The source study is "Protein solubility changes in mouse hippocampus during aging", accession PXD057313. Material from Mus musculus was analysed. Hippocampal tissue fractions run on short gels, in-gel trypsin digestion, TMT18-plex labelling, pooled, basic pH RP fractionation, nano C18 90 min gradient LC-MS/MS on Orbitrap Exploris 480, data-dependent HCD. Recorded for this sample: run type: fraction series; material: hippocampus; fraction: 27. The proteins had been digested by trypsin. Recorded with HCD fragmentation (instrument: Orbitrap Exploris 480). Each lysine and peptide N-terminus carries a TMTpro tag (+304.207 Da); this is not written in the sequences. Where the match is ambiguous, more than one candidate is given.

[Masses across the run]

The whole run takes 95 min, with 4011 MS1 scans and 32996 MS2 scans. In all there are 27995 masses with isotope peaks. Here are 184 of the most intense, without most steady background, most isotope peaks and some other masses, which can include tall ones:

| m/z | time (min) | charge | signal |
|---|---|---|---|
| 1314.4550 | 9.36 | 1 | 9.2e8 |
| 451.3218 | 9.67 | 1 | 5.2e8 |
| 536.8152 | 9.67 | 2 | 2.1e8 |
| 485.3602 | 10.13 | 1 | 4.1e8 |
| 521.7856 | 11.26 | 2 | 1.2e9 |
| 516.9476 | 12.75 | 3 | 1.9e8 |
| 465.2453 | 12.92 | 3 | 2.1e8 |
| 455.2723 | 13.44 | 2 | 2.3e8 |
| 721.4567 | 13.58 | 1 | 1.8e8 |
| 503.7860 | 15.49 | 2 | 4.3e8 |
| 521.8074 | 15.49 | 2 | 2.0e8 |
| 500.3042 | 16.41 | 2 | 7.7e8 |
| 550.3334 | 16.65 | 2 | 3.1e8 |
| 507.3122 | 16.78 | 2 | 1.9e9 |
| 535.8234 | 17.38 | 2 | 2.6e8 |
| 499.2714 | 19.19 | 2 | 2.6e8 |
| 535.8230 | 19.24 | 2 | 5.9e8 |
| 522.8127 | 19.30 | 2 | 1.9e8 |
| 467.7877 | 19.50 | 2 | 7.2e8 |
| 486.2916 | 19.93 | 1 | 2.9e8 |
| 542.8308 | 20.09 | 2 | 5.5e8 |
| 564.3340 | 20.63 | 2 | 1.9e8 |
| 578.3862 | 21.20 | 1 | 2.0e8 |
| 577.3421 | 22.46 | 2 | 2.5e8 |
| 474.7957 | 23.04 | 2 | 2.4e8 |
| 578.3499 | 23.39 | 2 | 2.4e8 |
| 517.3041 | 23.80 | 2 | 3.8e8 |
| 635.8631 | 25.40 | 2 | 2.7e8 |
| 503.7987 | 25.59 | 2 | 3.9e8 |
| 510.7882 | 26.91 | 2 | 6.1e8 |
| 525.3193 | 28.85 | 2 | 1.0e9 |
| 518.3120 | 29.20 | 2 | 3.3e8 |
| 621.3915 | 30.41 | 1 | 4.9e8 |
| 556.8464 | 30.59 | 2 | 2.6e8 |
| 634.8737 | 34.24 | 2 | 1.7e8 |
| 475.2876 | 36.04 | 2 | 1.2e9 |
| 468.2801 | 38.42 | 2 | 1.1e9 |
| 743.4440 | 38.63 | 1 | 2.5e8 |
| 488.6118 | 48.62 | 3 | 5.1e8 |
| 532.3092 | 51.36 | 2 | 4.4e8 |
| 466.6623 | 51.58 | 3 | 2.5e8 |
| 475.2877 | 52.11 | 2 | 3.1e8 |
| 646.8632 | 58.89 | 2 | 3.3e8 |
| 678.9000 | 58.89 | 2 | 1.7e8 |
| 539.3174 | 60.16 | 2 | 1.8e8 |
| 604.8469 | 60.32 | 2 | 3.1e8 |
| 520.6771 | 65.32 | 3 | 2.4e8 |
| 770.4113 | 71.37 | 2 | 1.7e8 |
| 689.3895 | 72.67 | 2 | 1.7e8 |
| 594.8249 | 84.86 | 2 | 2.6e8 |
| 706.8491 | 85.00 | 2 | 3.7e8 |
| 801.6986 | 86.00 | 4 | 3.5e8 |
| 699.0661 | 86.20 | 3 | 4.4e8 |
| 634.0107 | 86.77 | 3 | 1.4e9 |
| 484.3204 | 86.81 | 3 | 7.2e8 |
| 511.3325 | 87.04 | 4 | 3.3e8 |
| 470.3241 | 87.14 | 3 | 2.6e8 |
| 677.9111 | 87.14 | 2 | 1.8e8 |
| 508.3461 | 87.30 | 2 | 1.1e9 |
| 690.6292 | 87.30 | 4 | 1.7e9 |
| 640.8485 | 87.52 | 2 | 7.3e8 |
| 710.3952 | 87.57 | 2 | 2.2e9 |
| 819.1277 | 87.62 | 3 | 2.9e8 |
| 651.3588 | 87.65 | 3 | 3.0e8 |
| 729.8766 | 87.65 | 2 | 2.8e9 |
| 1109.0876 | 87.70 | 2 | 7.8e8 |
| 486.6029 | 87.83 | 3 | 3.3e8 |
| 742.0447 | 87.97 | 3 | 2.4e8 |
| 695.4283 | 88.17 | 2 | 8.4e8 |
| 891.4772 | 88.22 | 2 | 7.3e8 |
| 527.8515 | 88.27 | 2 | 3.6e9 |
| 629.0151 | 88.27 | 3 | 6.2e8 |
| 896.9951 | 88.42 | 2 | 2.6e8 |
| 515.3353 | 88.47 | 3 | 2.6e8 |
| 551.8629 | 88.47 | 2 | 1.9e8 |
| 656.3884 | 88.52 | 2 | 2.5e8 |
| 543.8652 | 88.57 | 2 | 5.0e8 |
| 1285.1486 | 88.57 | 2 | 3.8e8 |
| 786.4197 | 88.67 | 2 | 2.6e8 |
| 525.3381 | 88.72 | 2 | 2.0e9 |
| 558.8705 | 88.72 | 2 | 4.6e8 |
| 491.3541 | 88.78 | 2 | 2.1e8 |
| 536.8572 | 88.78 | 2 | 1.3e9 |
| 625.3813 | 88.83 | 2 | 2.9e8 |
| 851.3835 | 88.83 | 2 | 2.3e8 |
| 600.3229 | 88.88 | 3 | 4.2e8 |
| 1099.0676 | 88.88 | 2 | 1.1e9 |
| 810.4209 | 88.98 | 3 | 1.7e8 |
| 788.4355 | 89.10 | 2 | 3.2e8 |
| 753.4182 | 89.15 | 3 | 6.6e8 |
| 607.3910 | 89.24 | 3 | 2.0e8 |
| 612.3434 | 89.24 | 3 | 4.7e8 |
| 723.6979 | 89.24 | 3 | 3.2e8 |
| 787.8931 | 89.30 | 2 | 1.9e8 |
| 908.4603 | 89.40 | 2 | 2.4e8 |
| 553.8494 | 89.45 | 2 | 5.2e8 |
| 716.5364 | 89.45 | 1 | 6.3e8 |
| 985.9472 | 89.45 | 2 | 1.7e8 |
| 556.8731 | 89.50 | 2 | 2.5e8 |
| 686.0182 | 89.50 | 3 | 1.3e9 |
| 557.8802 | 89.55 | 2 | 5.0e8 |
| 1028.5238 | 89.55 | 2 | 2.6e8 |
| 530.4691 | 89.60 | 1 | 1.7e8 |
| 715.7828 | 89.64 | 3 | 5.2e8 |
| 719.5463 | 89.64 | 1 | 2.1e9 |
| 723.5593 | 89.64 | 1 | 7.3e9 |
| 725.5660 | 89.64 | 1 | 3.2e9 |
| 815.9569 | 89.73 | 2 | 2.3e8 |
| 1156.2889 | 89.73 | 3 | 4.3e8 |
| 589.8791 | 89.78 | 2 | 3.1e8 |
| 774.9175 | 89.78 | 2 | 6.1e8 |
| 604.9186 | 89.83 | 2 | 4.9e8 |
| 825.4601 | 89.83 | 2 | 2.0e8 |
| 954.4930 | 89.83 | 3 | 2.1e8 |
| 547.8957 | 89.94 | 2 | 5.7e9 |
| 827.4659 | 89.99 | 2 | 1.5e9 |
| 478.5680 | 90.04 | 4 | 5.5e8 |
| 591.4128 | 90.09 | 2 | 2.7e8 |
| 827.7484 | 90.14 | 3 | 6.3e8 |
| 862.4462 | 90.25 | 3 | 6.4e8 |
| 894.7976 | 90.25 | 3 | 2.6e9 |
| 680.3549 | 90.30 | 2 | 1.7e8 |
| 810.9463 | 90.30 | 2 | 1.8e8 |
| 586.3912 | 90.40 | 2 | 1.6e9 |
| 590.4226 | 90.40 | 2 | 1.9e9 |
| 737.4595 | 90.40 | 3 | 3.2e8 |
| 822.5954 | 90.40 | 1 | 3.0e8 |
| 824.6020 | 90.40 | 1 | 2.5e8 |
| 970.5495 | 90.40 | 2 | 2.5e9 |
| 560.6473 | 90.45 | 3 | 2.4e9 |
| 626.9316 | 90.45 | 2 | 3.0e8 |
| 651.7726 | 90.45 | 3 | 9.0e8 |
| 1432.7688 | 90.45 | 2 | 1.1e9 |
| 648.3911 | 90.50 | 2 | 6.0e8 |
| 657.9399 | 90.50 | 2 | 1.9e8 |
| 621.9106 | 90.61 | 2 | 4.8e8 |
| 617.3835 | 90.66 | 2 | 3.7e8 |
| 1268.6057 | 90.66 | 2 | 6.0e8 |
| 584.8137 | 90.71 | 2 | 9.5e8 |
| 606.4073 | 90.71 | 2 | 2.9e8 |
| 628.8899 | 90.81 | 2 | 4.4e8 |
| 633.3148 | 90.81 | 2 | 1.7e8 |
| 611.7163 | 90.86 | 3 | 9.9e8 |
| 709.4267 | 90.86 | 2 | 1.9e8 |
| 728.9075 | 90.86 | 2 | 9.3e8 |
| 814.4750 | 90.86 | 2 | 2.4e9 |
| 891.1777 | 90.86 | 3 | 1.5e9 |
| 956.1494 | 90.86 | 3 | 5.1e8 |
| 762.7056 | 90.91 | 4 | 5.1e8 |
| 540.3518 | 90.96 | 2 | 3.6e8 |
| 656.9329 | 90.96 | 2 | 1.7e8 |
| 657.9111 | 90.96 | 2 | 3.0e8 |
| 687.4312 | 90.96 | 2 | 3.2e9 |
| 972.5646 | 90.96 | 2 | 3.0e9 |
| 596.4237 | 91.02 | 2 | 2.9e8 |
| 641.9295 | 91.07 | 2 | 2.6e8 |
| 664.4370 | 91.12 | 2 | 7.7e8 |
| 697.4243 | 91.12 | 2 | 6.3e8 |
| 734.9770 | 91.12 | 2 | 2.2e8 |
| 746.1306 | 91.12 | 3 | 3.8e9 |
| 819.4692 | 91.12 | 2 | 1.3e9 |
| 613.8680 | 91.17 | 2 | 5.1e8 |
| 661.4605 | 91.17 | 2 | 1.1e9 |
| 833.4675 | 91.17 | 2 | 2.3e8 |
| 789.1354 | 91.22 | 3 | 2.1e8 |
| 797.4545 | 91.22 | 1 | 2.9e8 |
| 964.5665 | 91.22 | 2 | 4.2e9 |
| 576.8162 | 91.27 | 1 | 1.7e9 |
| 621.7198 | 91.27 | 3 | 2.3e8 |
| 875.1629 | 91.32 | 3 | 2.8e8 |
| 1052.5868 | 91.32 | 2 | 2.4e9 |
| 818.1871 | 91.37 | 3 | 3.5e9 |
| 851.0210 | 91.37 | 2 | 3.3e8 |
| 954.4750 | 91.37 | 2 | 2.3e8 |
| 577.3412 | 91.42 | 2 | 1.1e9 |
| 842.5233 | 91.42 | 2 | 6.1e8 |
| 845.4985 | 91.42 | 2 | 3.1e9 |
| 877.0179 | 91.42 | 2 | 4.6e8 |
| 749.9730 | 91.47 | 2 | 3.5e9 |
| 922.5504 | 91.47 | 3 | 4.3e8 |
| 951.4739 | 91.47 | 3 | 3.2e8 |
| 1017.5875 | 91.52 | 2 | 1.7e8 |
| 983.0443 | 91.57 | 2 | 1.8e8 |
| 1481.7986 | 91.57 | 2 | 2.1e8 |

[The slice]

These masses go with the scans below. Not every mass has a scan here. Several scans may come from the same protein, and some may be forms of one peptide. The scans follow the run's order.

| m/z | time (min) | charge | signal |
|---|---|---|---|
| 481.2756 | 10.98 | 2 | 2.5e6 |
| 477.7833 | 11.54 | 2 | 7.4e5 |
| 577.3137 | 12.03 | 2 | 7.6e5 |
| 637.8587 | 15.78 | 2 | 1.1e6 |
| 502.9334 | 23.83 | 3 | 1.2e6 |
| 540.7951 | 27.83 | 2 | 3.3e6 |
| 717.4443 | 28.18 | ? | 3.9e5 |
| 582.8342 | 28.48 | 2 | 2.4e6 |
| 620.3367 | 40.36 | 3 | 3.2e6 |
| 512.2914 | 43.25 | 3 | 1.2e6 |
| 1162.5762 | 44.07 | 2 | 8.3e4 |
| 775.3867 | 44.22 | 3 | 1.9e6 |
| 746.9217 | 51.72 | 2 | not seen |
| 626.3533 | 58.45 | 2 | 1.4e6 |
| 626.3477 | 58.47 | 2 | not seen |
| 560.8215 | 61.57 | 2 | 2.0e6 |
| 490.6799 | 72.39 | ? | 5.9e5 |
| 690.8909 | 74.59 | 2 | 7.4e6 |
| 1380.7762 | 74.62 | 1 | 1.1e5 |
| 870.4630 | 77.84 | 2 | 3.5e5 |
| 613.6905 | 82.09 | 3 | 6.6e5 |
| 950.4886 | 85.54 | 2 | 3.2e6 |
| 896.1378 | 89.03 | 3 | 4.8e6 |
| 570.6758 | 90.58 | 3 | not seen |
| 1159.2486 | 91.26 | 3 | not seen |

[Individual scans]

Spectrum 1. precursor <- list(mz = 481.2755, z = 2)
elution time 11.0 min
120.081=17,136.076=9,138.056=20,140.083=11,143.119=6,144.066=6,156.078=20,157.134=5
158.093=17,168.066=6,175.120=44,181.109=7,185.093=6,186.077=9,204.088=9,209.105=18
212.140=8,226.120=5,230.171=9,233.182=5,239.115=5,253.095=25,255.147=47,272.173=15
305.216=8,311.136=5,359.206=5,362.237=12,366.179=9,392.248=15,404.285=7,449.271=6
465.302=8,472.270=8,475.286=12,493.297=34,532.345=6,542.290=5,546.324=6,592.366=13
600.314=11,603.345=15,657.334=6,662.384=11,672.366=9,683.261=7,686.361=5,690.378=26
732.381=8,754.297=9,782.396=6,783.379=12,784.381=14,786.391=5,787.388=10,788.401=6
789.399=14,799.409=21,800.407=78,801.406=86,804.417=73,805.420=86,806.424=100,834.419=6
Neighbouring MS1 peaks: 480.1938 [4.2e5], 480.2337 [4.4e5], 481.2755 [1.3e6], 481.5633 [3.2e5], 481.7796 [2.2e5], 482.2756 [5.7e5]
Likeliest peptide: GPSGSPR
Reliability: 0.98
Peak labels: 158.093 y1-NH3, 175.120 y1, 255.147 y2-NH3, 272.173 y2, 305.216 tag ion, 359.206 y3, 362.237 b1, 472.270 parent-H2O++, 546.324 b3, 600.314 y6, 603.345 b4, 662.384 a5, 672.366 b5-H2O, 690.378 b5

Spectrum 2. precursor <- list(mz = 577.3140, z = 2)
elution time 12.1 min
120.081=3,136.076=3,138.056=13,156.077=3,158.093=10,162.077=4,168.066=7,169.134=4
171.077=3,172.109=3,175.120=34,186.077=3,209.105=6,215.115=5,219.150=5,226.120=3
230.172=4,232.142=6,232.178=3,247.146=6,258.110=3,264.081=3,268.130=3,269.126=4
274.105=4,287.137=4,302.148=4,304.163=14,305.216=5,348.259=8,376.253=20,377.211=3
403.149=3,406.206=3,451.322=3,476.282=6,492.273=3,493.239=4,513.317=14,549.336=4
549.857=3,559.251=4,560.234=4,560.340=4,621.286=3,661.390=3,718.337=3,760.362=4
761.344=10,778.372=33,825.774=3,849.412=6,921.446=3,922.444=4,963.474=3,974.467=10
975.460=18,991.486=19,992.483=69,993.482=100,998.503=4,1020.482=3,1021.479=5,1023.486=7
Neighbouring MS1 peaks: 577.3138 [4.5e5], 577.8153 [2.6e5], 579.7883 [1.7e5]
Likeliest peptide: APSTSSSGR
Reliability: 0.99
Peak labels: 158.093 y1-NH3, 175.120 y1, 215.115 y2-NH3, 232.142 y2, 302.148 y3-NH3, 305.216 tag ion, 348.259 a1, 376.253 b1, 406.206 y4, 493.239 y5, 560.340 b3, 661.390 b4, 760.362 y8-H2O, 761.344 y8-NH3, 778.372 y8

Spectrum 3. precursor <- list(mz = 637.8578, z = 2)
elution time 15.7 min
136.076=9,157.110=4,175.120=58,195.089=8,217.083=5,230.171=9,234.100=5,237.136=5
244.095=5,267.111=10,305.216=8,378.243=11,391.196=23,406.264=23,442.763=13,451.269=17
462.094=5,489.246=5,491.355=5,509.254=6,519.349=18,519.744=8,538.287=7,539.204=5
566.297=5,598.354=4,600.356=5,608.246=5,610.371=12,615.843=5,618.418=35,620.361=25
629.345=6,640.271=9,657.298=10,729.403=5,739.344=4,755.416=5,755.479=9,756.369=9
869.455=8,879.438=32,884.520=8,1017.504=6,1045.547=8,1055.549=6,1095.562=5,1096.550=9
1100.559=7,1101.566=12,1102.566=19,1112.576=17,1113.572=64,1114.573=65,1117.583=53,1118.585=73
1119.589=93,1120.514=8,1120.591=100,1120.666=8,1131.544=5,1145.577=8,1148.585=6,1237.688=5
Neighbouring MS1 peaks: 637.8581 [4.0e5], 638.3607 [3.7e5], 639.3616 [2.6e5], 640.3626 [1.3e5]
Likeliest peptide: TIVHESER
Reliability: 0.99
Peak labels: 157.110 y1-H2O, 175.120 y1, 305.216 tag ion, 378.243 b4++, 391.196 y3, 406.264 b1, 442.763 b5++, 491.355 a2, 519.349 b2, 618.418 b3, 629.345 parent-NH3++, 640.271 y5-NH3, 657.298 y5, 739.344 y6-NH3, 755.479 b4, 756.369 y6, 869.455 y7, 884.520 b5

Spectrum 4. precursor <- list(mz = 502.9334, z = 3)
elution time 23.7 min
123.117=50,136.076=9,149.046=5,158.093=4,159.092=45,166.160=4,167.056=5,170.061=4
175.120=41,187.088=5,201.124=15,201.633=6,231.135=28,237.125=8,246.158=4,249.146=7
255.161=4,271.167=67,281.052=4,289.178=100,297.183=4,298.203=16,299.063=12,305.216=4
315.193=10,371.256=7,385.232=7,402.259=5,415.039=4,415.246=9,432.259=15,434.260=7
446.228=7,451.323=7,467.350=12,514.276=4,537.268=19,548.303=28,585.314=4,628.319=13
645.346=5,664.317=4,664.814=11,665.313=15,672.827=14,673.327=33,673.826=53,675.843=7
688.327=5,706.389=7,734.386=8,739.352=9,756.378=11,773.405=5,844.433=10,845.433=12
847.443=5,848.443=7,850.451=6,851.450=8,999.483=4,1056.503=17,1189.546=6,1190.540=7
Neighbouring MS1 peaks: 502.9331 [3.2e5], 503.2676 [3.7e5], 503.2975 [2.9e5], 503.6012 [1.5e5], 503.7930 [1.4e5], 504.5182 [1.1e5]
Likeliest peptide: EGGWQNEARR
Reliability: 0.99
Peak labels: 158.093 y1-NH3, 159.092 imm. W, 175.120 y1, 201.633 y3++, 305.216 tag ion, 385.232 y3-NH3, 402.259 y3, 434.260 b1, 514.276 y4-NH3, 537.268 y9++, 548.303 b3, 628.319 y5-NH3, 645.346 y5, 706.389 a4, 734.386 b4, 756.378 y6-NH3, 773.405 y6, 844.433 b5-H2O, 999.483 y8-NH3, 1056.503 y9-NH3

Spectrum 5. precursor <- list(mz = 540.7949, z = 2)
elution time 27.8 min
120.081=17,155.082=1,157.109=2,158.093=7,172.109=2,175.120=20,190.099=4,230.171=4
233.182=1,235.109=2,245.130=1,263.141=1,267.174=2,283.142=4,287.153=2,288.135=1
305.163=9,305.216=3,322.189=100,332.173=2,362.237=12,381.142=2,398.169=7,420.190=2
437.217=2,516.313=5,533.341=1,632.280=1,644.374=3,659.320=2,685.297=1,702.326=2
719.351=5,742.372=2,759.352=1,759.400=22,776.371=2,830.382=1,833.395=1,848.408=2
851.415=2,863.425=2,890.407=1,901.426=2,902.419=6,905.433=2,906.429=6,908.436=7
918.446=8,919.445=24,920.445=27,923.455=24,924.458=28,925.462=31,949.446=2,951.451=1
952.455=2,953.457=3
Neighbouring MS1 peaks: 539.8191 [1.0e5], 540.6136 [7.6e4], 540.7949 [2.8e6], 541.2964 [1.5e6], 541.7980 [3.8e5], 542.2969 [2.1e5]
Likeliest peptide: GPGQDFR
Reliability: 0.99
Peak labels: 120.081 imm. F, 155.082 internal PG, 157.109 y1-H2O, 158.093 y1-NH3, 175.120 y1, 283.142 y4++, 305.163 y2-NH3, 305.216 tag ion, 322.189 y2, 362.237 b1, 398.169 internal PGQD, 420.190 y3-NH3, 437.217 y3, 516.313 b3, 644.374 b4, 702.326 y6-NH3, 719.351 y6, 742.372 b5-NH3, 759.400 b5

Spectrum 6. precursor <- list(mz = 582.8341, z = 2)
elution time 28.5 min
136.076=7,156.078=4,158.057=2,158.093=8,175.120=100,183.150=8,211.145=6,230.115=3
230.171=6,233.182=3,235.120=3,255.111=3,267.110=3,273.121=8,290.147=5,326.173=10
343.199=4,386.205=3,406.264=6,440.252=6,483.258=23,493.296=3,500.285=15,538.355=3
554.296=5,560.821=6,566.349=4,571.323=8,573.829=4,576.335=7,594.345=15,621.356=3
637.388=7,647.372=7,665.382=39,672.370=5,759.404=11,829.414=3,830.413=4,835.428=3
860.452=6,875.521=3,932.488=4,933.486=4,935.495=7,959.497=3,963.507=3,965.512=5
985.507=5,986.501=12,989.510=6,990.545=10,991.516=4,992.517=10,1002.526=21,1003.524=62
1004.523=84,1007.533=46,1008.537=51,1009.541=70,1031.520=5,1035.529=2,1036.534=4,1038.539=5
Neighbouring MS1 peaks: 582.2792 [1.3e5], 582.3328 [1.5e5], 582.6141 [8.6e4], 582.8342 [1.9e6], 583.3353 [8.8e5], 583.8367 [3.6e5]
Likeliest peptide: TSTAPLDR
Reliability: 0.99
Peak labels: 158.093 y1-NH3, 175.120 y1, 273.121 y2-NH3, 290.147 y2, 326.173 internal PLD, 386.205 y3-NH3, 406.264 b1, 483.258 y4-NH3, 493.296 b2, 500.285 y4, 554.296 y5-NH3, 566.349 a3, 571.323 y5, 573.829 parent-H2O++, 576.335 b3-H2O, 594.345 b3, 637.388 a4, 647.372 b4-H2O, 665.382 b4, 672.370 y6, 759.404 y7, 875.521 b6, 990.545 b7

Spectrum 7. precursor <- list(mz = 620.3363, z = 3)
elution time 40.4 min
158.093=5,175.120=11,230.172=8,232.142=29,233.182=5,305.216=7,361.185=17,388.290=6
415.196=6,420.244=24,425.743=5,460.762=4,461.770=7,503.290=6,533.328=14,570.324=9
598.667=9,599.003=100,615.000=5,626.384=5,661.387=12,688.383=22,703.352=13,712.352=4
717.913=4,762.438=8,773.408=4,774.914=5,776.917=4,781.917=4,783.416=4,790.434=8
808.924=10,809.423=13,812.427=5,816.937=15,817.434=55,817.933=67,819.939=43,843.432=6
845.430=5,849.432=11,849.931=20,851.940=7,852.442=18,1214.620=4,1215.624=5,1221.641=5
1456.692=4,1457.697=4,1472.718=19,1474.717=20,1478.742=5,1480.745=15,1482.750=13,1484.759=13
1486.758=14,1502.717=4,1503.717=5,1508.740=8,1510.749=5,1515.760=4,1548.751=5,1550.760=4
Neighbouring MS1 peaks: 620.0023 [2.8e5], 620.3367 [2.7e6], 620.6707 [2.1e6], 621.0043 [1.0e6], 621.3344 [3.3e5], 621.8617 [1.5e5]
Likeliest peptide: DLQEM(+15.99)KEEGR
Reliability: 0.99
Peak labels: 158.093 y1-NH3, 175.120 y1, 232.142 y2, 305.216 tag ion, 361.185 y3, 420.244 b1, 461.770 y5++, 533.328 b2, 599.003 parent-CH4SO+++, 661.387 b3, 762.438 a4, 773.408 b4-NH3, 790.434 b4

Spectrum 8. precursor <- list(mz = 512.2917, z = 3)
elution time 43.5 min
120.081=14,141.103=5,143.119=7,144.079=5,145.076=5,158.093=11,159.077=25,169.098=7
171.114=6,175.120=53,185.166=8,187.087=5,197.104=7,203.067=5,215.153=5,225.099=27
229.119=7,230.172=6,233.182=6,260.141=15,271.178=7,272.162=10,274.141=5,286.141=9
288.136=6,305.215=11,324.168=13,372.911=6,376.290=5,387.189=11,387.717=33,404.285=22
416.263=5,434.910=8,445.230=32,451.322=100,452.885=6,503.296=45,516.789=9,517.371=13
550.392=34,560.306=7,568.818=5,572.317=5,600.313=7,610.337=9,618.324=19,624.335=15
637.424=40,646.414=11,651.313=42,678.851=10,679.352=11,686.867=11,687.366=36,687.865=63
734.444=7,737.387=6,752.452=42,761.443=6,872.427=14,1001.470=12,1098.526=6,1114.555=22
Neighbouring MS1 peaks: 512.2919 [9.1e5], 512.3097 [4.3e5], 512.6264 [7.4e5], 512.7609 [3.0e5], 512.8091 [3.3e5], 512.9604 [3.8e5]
Likeliest peptide: VIEDRDSQLR
Reliability: 0.99
Peak labels: 158.093 y1-NH3, 175.120 y1, 271.178 y2-NH3, 305.215 tag ion, 376.290 a1, 387.717 y6++, 404.285 b1, 416.263 y3, 445.230 y7++, 503.296 y4, 516.789 b6++, 517.371 b2, 560.306 b7++, 600.313 y5-H2O, 618.324 y5, 624.335 b8++, 646.414 b3, 761.443 b4, 872.427 y7-NH3, 1001.470 y8-NH3, 1114.555 y9-NH3

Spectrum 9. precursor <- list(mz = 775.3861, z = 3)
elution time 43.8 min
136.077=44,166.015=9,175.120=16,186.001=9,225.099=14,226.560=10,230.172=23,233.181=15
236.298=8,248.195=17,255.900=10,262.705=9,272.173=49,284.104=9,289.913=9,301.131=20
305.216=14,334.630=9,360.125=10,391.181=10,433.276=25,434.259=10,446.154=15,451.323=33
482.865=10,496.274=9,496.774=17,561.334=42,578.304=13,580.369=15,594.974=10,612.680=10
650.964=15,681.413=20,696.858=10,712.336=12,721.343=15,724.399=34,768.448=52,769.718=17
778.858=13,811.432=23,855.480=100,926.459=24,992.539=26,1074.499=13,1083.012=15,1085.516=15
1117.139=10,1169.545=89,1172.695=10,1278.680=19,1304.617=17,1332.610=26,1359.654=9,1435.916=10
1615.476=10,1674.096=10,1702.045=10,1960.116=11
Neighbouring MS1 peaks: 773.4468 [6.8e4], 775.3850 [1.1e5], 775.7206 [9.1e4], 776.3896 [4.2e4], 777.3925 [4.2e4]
Likeliest peptide: QQYSDQDYHSSTEK
Reliability: 0.99
Peak labels: 136.077 imm. Y, 225.099 internal HS, 301.131 internal YH, 305.216 tag ion, 433.276 b1, 446.154 internal SDQD, 451.323 y1, 496.774 y6++, 561.334 b2, 578.304 y7++, 580.369 y2, 681.413 y3, 724.399 b3, 768.448 y4, 778.858 b10++, 811.432 b4, 855.480 y5, 926.459 b5, 992.539 y6, 1169.545 b7, 1304.617 a8, 1332.610 b8

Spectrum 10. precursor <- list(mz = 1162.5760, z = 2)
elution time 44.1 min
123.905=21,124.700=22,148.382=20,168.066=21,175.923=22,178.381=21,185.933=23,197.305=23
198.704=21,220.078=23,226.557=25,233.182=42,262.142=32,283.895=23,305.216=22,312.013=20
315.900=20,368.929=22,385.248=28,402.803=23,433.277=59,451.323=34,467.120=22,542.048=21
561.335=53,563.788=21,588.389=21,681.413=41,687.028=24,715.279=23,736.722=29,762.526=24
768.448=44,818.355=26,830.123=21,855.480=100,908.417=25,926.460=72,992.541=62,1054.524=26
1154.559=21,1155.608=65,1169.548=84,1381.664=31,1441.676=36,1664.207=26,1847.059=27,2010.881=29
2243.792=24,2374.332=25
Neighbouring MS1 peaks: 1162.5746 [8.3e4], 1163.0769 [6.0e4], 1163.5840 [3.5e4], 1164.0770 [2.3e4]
Same neutral mass as scan 9, at another charge and at about the same time. Recurring here: that scan's b2, b5, b7, y1, y3, y4, y5 and y6.
Likeliest peptide: QQYSDQDYHSSTEK
Reliability: 0.99
Peak labels: 305.216 tag ion, 433.277 b1, 451.323 y1, 561.335 b2, 681.413 y3, 768.448 y4, 855.480 y5, 926.460 b5, 992.541 y6, 1054.524 b6, 1155.608 y7, 1169.548 b7, 1381.664 y9-NH3

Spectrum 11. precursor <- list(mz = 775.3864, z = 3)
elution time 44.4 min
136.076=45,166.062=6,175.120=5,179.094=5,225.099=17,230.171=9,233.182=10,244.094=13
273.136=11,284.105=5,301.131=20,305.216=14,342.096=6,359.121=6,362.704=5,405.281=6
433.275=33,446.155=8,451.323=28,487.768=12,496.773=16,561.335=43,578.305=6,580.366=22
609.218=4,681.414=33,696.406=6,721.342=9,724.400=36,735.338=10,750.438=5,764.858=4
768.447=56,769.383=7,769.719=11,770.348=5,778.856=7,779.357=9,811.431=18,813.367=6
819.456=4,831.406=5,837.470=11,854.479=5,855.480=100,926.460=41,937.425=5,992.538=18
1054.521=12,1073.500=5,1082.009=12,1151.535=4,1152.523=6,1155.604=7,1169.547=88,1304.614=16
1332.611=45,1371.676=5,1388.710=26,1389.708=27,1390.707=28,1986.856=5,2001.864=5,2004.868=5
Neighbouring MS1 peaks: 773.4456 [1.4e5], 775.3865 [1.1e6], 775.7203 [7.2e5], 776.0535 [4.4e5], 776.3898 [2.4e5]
Same neutral mass as scan 10, in a different charge state and at about the same time. The peaks in common include scan 10's b6, b7, y1, y3, y4, y5, y6 and y7.
Likeliest peptide: QQYSDQDYHSSTEK
Reliability: 0.99
Peak labels: 136.076 imm. Y, 225.099 internal HS, 244.094 internal DQ, 273.136 internal YH-CO, 301.131 internal YH, 305.216 tag ion, 359.121 internal DQD, 405.281 a1, 433.275 b1, 446.155 internal SDQD, 451.323 y1, 487.768 y6-H2O++, 496.773 y6++, 561.335 b2, 578.305 y7++, 580.366 y2, 681.414 y3, 696.406 a3, 724.400 b3, 735.338 b9++, 750.438 y4-H2O, 768.447 y4, 769.383 parent-H2O+++, 769.719 parent-H2O+++ M+1, 770.348 b10-NH3++, 778.856 b10++, 779.357 b10++ M+1, 811.431 b4, 813.367 b11-H2O++, 837.470 y5-H2O, 855.480 y5, 926.460 b5, 937.425 b13++, 992.538 y6, 1054.521 b6, 1151.535 b7-H2O, 1152.523 b7-NH3, 1155.604 y7, 1169.547 b7, 1304.614 a8, 1332.611 b8

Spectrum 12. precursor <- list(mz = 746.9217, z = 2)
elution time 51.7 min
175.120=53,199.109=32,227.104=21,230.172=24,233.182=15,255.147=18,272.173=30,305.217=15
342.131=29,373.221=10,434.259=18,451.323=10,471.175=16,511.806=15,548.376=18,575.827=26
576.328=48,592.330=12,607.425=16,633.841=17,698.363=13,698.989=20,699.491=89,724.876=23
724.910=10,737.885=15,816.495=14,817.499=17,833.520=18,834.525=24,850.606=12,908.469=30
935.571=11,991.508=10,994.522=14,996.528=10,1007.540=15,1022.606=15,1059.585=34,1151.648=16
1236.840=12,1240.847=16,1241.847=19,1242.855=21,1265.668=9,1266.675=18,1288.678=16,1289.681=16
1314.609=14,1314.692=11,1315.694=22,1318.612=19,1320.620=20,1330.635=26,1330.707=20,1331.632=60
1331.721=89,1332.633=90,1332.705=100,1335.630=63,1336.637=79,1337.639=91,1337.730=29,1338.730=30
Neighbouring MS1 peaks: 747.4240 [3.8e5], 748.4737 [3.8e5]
Likeliest peptide: ESASTQVITPR
Reliability: 0.90
Peak labels: 175.120 y1, 255.147 y2-NH3, 272.173 y2, 305.217 tag ion, 373.221 y3, 434.259 b1, 592.330 b3, 908.469 b6, 1007.540 b7, 1059.585 y10

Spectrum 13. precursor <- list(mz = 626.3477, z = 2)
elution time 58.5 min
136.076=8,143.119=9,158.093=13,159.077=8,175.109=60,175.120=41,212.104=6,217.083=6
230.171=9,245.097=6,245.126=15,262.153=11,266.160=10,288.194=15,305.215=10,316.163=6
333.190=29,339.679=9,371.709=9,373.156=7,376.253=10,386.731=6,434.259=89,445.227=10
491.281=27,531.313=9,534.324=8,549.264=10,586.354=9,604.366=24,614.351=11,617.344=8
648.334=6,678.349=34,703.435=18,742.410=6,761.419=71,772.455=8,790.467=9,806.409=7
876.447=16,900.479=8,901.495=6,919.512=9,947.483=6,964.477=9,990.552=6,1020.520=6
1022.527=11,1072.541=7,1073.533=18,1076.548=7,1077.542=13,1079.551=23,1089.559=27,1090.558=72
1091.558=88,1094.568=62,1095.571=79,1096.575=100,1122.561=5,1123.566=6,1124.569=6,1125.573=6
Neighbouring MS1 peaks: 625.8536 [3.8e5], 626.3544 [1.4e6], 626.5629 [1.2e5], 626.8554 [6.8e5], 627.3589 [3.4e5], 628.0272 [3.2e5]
Likeliest peptide: ADIVSEASR
Reliability: 0.99
Peak labels: 158.093 y1-NH3, 175.120 y1, 245.126 y2-NH3, 262.153 y2, 305.215 tag ion, 316.163 y3-NH3, 333.190 y3, 376.253 b1, 491.281 b2, 549.264 y5, 586.354 b3-H2O, 604.366 b3, 617.344 parent-H2O++, 648.334 y6, 703.435 b4, 761.419 y7, 772.455 b5-H2O, 790.467 b5, 876.447 y8, 901.495 b6-H2O, 919.512 b6, 990.552 b7

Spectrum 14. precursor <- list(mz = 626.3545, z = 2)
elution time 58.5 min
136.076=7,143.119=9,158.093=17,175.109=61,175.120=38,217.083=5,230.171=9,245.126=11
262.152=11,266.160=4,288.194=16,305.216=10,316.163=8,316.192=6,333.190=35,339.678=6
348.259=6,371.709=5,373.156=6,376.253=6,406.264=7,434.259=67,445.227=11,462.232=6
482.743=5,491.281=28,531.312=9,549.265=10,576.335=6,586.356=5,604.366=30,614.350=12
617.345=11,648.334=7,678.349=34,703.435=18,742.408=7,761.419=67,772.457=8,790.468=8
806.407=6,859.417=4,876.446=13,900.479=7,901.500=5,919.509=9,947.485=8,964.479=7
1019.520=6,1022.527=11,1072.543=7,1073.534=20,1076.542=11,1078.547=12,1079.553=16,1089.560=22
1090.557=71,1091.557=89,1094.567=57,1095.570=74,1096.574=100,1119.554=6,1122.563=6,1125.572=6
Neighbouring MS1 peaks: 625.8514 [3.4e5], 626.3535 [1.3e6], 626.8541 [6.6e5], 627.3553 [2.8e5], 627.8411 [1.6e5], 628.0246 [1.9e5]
Same precursor as scan 13 and at about the same time. The peaks in common include that scan's b6, y1, y2, y3, y5, y6, y7 and y8.
Likeliest peptide: ADIVSEASR
Reliability: 0.90
Peak labels: 158.093 y1-NH3, 175.120 y1, 245.126 y2-NH3, 262.152 y2, 305.216 tag ion, 316.163 y3-NH3, 333.190 y3, 348.259 a1, 376.253 b1, 462.232 y4, 491.281 b2, 549.265 y5, 586.356 b3-H2O, 604.366 b3, 617.345 parent-H2O++, 648.334 y6, 703.435 b4, 761.419 y7, 772.457 b5-H2O, 790.468 b5, 859.417 y8-NH3, 876.446 y8, 901.500 b6-H2O, 919.509 b6

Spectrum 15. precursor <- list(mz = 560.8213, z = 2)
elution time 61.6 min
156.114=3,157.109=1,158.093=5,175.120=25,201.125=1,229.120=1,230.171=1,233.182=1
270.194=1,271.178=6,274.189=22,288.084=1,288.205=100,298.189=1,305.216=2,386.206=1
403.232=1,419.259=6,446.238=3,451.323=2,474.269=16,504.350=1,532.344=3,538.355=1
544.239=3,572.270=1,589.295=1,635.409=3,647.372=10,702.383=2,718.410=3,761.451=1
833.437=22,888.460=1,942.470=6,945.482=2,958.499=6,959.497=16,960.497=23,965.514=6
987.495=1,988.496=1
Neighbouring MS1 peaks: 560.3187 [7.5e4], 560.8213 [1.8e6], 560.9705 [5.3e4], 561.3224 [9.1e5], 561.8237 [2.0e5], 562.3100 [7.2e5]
Likeliest peptide: NLDADLR
Reliability: 0.99
Peak labels: 157.109 y1-H2O, 158.093 y1-NH3, 175.120 y1, 201.125 internal LD-CO, 229.120 internal LD, 270.194 y2-H2O, 271.178 y2-NH3, 288.205 y2, 305.216 tag ion, 386.206 y3-NH3, 403.232 y3, 419.259 b1, 474.269 y4, 504.350 a2, 532.344 b2, 572.270 y5-NH3, 589.295 y5, 647.372 b3, 702.383 y6, 718.410 b4, 833.437 b5

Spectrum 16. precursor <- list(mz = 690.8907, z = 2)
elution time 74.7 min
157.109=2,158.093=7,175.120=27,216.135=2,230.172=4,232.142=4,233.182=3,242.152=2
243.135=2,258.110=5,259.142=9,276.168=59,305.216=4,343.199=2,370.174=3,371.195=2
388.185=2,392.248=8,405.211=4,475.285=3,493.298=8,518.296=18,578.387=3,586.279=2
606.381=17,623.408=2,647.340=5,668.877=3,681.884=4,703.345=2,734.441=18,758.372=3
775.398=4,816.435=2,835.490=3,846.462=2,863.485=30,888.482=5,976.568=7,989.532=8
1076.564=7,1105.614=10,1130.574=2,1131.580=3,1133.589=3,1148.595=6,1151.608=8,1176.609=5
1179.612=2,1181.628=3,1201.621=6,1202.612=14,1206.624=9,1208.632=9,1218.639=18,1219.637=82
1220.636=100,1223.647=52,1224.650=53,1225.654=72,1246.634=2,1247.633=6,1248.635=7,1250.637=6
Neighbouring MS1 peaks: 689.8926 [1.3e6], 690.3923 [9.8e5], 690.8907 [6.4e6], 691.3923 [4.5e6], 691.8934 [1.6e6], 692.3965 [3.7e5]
Likeliest peptide: STLQEIETR
Reliability: 0.99
Peak labels: 157.109 y1-H2O, 158.093 y1-NH3, 175.120 y1, 259.142 y2-NH3, 276.168 y2, 305.216 tag ion, 343.199 internal TLQ, 371.195 internal LQE, 388.185 y3-NH3, 392.248 b1, 405.211 y3, 475.285 b2-H2O, 493.298 b2, 518.296 y4, 578.387 a3, 606.381 b3, 647.340 y5, 681.884 parent-H2O++, 734.441 b4, 758.372 y6-NH3, 775.398 y6, 835.490 a5, 846.462 b5-NH3, 863.485 b5, 888.482 y7, 976.568 b6, 989.532 y8, 1105.614 b7

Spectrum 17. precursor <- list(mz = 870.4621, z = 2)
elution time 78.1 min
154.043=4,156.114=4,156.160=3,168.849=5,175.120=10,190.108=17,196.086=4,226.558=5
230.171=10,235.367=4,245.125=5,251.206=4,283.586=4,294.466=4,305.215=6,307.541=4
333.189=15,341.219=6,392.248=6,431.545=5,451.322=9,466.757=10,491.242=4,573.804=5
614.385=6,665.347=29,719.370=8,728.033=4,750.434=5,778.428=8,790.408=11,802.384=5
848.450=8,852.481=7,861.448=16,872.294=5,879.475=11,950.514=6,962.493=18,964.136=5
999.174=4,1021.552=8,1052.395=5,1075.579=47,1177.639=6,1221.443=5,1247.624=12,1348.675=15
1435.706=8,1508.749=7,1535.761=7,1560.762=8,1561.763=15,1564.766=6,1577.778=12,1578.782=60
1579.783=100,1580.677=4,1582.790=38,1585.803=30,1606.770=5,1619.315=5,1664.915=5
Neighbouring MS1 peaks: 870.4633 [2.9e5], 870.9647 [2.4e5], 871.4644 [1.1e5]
Likeliest peptide: STGDITAAGVTEASR
Reliability: 0.99
Peak labels: 175.120 y1, 245.125 y2-NH3, 305.215 tag ion, 333.189 y3, 392.248 b1, 665.347 b4, 719.370 y7, 750.434 a5, 778.428 b5, 790.408 y8, 861.448 y9, 879.475 b6, 950.514 b7, 962.493 y10, 1021.552 b8, 1075.579 y11, 1177.639 b10, 1247.624 y13, 1348.675 y14

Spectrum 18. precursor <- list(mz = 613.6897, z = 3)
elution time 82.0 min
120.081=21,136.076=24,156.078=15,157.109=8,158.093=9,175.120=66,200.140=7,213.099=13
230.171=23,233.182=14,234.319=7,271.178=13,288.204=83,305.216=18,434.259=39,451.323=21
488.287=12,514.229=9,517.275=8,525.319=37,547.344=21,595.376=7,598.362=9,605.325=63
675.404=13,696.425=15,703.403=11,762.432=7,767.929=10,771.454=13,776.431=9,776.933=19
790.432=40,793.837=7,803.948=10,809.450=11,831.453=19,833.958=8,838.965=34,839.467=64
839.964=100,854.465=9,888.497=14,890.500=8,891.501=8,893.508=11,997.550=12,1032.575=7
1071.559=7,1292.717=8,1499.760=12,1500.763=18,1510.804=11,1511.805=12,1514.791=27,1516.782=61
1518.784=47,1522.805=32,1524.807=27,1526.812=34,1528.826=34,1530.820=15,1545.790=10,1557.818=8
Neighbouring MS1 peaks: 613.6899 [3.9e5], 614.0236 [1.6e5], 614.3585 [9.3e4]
Likeliest peptide: ELQDEKAELR
Reliability: 0.99
Peak labels: 157.109 y1-H2O, 158.093 y1-NH3, 175.120 y1, 271.178 y2-NH3, 288.204 y2, 305.216 tag ion, 434.259 b1, 488.287 y4, 525.319 y6++, 547.344 b2, 675.404 b3, 703.403 y9++, 762.432 a4, 776.431 b8++, 790.432 b4, 1292.717 y8

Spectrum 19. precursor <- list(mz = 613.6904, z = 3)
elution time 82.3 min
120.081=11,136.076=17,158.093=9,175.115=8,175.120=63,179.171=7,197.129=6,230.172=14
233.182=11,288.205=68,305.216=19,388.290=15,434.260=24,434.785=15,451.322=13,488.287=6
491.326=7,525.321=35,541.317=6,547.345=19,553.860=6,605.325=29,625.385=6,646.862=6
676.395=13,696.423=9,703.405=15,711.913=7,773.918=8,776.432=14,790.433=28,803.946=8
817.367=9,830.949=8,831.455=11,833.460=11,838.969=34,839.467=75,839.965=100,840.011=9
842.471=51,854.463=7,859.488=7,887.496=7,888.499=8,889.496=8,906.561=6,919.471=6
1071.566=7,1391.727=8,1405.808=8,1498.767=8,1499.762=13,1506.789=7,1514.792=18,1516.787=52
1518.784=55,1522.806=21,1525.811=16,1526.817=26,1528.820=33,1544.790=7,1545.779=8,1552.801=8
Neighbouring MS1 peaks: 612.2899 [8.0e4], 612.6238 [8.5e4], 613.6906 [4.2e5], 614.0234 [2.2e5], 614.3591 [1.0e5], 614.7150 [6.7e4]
The same precursor as scan 18 and at about the same time. Recurring here: that scan's b2, b4, b8++, y1, y2, y4, y6++ and y9++.
Likeliest peptide: ELQDEKAELR
Reliability: 0.99
Peak labels: 158.093 y1-NH3, 175.120 y1, 288.205 y2, 305.216 tag ion, 434.260 b1, 488.287 y4, 525.321 y6++, 547.345 b2, 646.862 y8++, 676.395 b6++, 703.405 y9++, 711.913 b7++, 776.432 b8++, 790.433 b4, 919.471 b5, 1405.808 y9

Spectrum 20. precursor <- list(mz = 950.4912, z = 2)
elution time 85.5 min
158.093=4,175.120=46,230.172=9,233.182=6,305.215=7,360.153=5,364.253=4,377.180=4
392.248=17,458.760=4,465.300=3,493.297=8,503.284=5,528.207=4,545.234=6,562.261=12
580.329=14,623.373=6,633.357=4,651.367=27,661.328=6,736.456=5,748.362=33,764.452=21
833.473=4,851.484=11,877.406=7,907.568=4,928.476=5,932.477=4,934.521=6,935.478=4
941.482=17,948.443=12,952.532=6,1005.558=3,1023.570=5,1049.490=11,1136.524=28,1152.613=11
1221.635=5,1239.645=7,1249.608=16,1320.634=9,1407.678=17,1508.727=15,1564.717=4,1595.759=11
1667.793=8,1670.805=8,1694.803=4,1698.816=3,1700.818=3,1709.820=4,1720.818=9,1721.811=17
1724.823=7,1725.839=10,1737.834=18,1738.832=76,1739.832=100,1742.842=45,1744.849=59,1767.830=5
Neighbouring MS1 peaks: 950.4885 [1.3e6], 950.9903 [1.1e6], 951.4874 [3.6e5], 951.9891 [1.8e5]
Likeliest peptide: STSALSTAESVGQSDR
Reliability: 0.99
Peak labels: 158.093 y1-NH3, 175.120 y1, 305.215 tag ion, 360.153 y3-NH3, 364.253 a1, 377.180 y3, 392.248 b1, 465.300 a2, 493.297 b2, 545.234 y5-NH3, 562.261 y5, 580.329 b3, 623.373 a4, 633.357 b4-H2O, 651.367 b4, 661.328 y6, 736.456 a5, 748.362 y7, 764.452 b5, 833.473 b6-H2O, 851.484 b6, 877.406 y8, 934.521 b7-H2O, 941.482 parent-H2O++, 948.443 y9, 952.532 b7, 1005.558 b8-H2O, 1023.570 b8, 1049.490 y10, 1136.524 y11, 1152.613 b9, 1221.635 b10-H2O, 1239.645 b10, 1249.608 y12, 1320.634 y13, 1407.678 y14, 1508.727 y15

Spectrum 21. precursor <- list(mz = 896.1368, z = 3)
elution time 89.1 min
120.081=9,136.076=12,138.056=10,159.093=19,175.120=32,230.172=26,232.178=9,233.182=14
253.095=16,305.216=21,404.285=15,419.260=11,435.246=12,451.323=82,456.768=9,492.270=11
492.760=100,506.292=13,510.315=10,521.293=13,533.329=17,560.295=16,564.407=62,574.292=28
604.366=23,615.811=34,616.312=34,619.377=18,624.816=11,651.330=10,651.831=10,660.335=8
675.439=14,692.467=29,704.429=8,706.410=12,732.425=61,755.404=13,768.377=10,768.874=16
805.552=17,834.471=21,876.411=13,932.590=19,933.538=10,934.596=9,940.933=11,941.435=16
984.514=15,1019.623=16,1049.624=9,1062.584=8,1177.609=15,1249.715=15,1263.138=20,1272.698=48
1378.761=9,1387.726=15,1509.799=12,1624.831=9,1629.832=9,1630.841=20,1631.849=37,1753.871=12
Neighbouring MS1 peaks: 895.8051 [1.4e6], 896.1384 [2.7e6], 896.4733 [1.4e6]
Likeliest peptide: NSLSQVEDMETESPEVKR
Reliability: 0.99
Peak labels: 175.120 y1, 305.216 tag ion, 419.260 b1, 506.292 b2, 510.315 y6++, 619.377 b3, 706.410 b4, 755.404 y10++, 834.471 b5, 932.590 y5, 933.538 b6, 1019.623 y6, 1062.584 b7, 1177.609 b8, 1249.715 y8, 1378.761 y9, 1509.799 y10, 1624.831 y11, 1753.871 y12

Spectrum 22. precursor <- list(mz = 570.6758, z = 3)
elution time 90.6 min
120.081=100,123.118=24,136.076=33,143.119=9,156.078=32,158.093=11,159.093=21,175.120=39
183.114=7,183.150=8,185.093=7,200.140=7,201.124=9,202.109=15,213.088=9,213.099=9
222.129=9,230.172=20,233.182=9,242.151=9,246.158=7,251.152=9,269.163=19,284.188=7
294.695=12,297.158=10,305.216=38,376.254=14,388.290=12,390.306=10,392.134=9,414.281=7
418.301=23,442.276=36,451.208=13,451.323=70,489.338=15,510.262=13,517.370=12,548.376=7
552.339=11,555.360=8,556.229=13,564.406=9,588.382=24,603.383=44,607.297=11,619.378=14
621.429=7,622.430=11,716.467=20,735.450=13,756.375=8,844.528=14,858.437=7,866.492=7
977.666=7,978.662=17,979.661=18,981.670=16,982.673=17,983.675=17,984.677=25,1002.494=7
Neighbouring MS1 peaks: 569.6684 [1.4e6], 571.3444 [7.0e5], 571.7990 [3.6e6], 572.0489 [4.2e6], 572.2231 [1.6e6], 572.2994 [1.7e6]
Likeliest peptide: AINLQMFHK
Reliability: 0.99
Peak labels: 120.081 imm. F, 294.695 y2++, 305.216 tag ion, 376.254 b1, 451.323 y1, 489.338 b2, 588.382 y2, 603.383 b3, 716.467 b4, 735.450 y3, 844.528 b5, 866.492 y4

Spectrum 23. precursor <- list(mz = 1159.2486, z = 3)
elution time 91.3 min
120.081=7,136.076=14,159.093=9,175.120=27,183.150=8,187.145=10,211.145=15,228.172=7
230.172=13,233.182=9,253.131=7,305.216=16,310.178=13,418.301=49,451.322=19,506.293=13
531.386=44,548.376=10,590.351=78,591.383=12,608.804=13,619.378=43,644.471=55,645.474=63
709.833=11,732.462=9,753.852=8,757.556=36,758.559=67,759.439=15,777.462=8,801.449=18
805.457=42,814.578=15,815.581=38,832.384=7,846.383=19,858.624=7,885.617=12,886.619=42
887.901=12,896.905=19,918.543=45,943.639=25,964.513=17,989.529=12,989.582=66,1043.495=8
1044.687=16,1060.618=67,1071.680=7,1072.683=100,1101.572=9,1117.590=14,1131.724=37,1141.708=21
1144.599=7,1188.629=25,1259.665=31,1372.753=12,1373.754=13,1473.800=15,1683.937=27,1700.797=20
Likeliest peptide: GLDPNYHDSDSGETPLTLAAQTEGSVEVIR
Reliability: 0.98
Peak labels: 136.076 imm. Y, 175.120 y1, 305.216 tag ion, 590.351 b3, 608.804 b8++, 709.833 b10++, 759.439 y7, 801.449 b5, 846.383 b13++, 887.901 b14-H2O++, 896.905 b14++, 964.513 b6, 989.529 y9, 1043.495 b17-H2O++, 1101.572 b7, 1117.590 y10, 1188.629 y11, 1259.665 y12, 1372.753 y13, 1373.754 y13 M+1, 1473.800 y14, 1683.937 y16

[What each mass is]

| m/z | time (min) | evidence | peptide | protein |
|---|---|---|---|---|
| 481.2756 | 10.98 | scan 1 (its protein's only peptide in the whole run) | GPSGSPR | Dync1li2 (rests on one peptide) |
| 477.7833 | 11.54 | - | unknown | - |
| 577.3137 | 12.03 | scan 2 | APSTSSSGR | Shank1 |
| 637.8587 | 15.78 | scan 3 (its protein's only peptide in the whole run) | TIVHESER | Cops4 (rests on one peptide) |
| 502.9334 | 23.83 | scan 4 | EGGWQNEARR | Shank1 |
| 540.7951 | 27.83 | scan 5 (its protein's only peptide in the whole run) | GPGQDFR | Ptgds (rests on one peptide) |
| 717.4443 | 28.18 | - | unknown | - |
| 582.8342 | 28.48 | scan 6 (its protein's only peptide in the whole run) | TSTAPLDR | Slc25a24 (rests on one peptide) |
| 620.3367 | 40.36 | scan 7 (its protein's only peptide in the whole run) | DLQEM(+15.99)KEEGR | Slc2a1 (rests on one peptide) |
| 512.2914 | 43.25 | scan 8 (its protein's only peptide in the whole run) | VIEDRDSQLR | Nup93 (rests on one peptide) |
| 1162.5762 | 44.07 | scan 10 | QQYSDQDYHSSTEK | Tjp2 |
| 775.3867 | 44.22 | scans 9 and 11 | QQYSDQDYHSSTEK | Tjp2 |
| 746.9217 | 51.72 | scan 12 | ESASTQVITPR | Bptf |
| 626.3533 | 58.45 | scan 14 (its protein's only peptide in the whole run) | ADIVSEASR | Osbpl1a (rests on one peptide) |
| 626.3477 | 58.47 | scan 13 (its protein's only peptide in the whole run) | ADIVSEASR | Osbpl1a (rests on one peptide) |
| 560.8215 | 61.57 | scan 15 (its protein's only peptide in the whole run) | NLDADLR | Rbm15b (rests on one peptide) |
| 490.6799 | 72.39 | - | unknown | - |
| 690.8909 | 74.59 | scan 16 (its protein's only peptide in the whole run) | STLQEIETR | Ngef (rests on one peptide) |
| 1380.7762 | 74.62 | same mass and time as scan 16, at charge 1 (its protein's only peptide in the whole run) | STLQEIETR | Ngef (rests on one peptide) |
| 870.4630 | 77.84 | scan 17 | STGDITAAGVTEASR | Tjp2 |
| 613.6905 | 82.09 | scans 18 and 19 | ELQDEKAELR | Rufy1 |
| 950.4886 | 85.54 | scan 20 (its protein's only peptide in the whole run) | STSALSTAESVGQSDR | Clasp1 (rests on one peptide) |
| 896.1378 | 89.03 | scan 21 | NSLSQVEDMETESPEVKR | Bptf |
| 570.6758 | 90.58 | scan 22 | AINLQMFHK | Rufy1 |
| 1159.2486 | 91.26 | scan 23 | GLDPNYHDSDSGETPLTLAAQTEGSVEVIR | Shank1 |

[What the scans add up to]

- Scans 2, 4 and 23: 3 peptides of SH3 and multiple ankyrin repeat domains protein 1 (Shank1, D3YZU1). These scans cover residues 202-231, 1169-1177 and 1247-1256 of its 2167 residues.
- Scans 9, 10, 11 and 17: 2 peptides of Tight junction protein 2 (Tjp2, Q9Z0U1). These scans cover residues 401-414 and 441-455 of its 1167 residues.
- Scans 12 and 21: 2 peptides of Bromodomain PHD finger transcription factor (Bptf, A2A654). These scans cover residues 1636-1646 and 1653-1670 of its 3036 residues.
- Scans 18, 19 and 22: 2 peptides of RUN and FYVE domain-containing protein 1 (Rufy1, Q8BIJ7). These scans cover residues 465-473 and 595-604 of its 712 residues.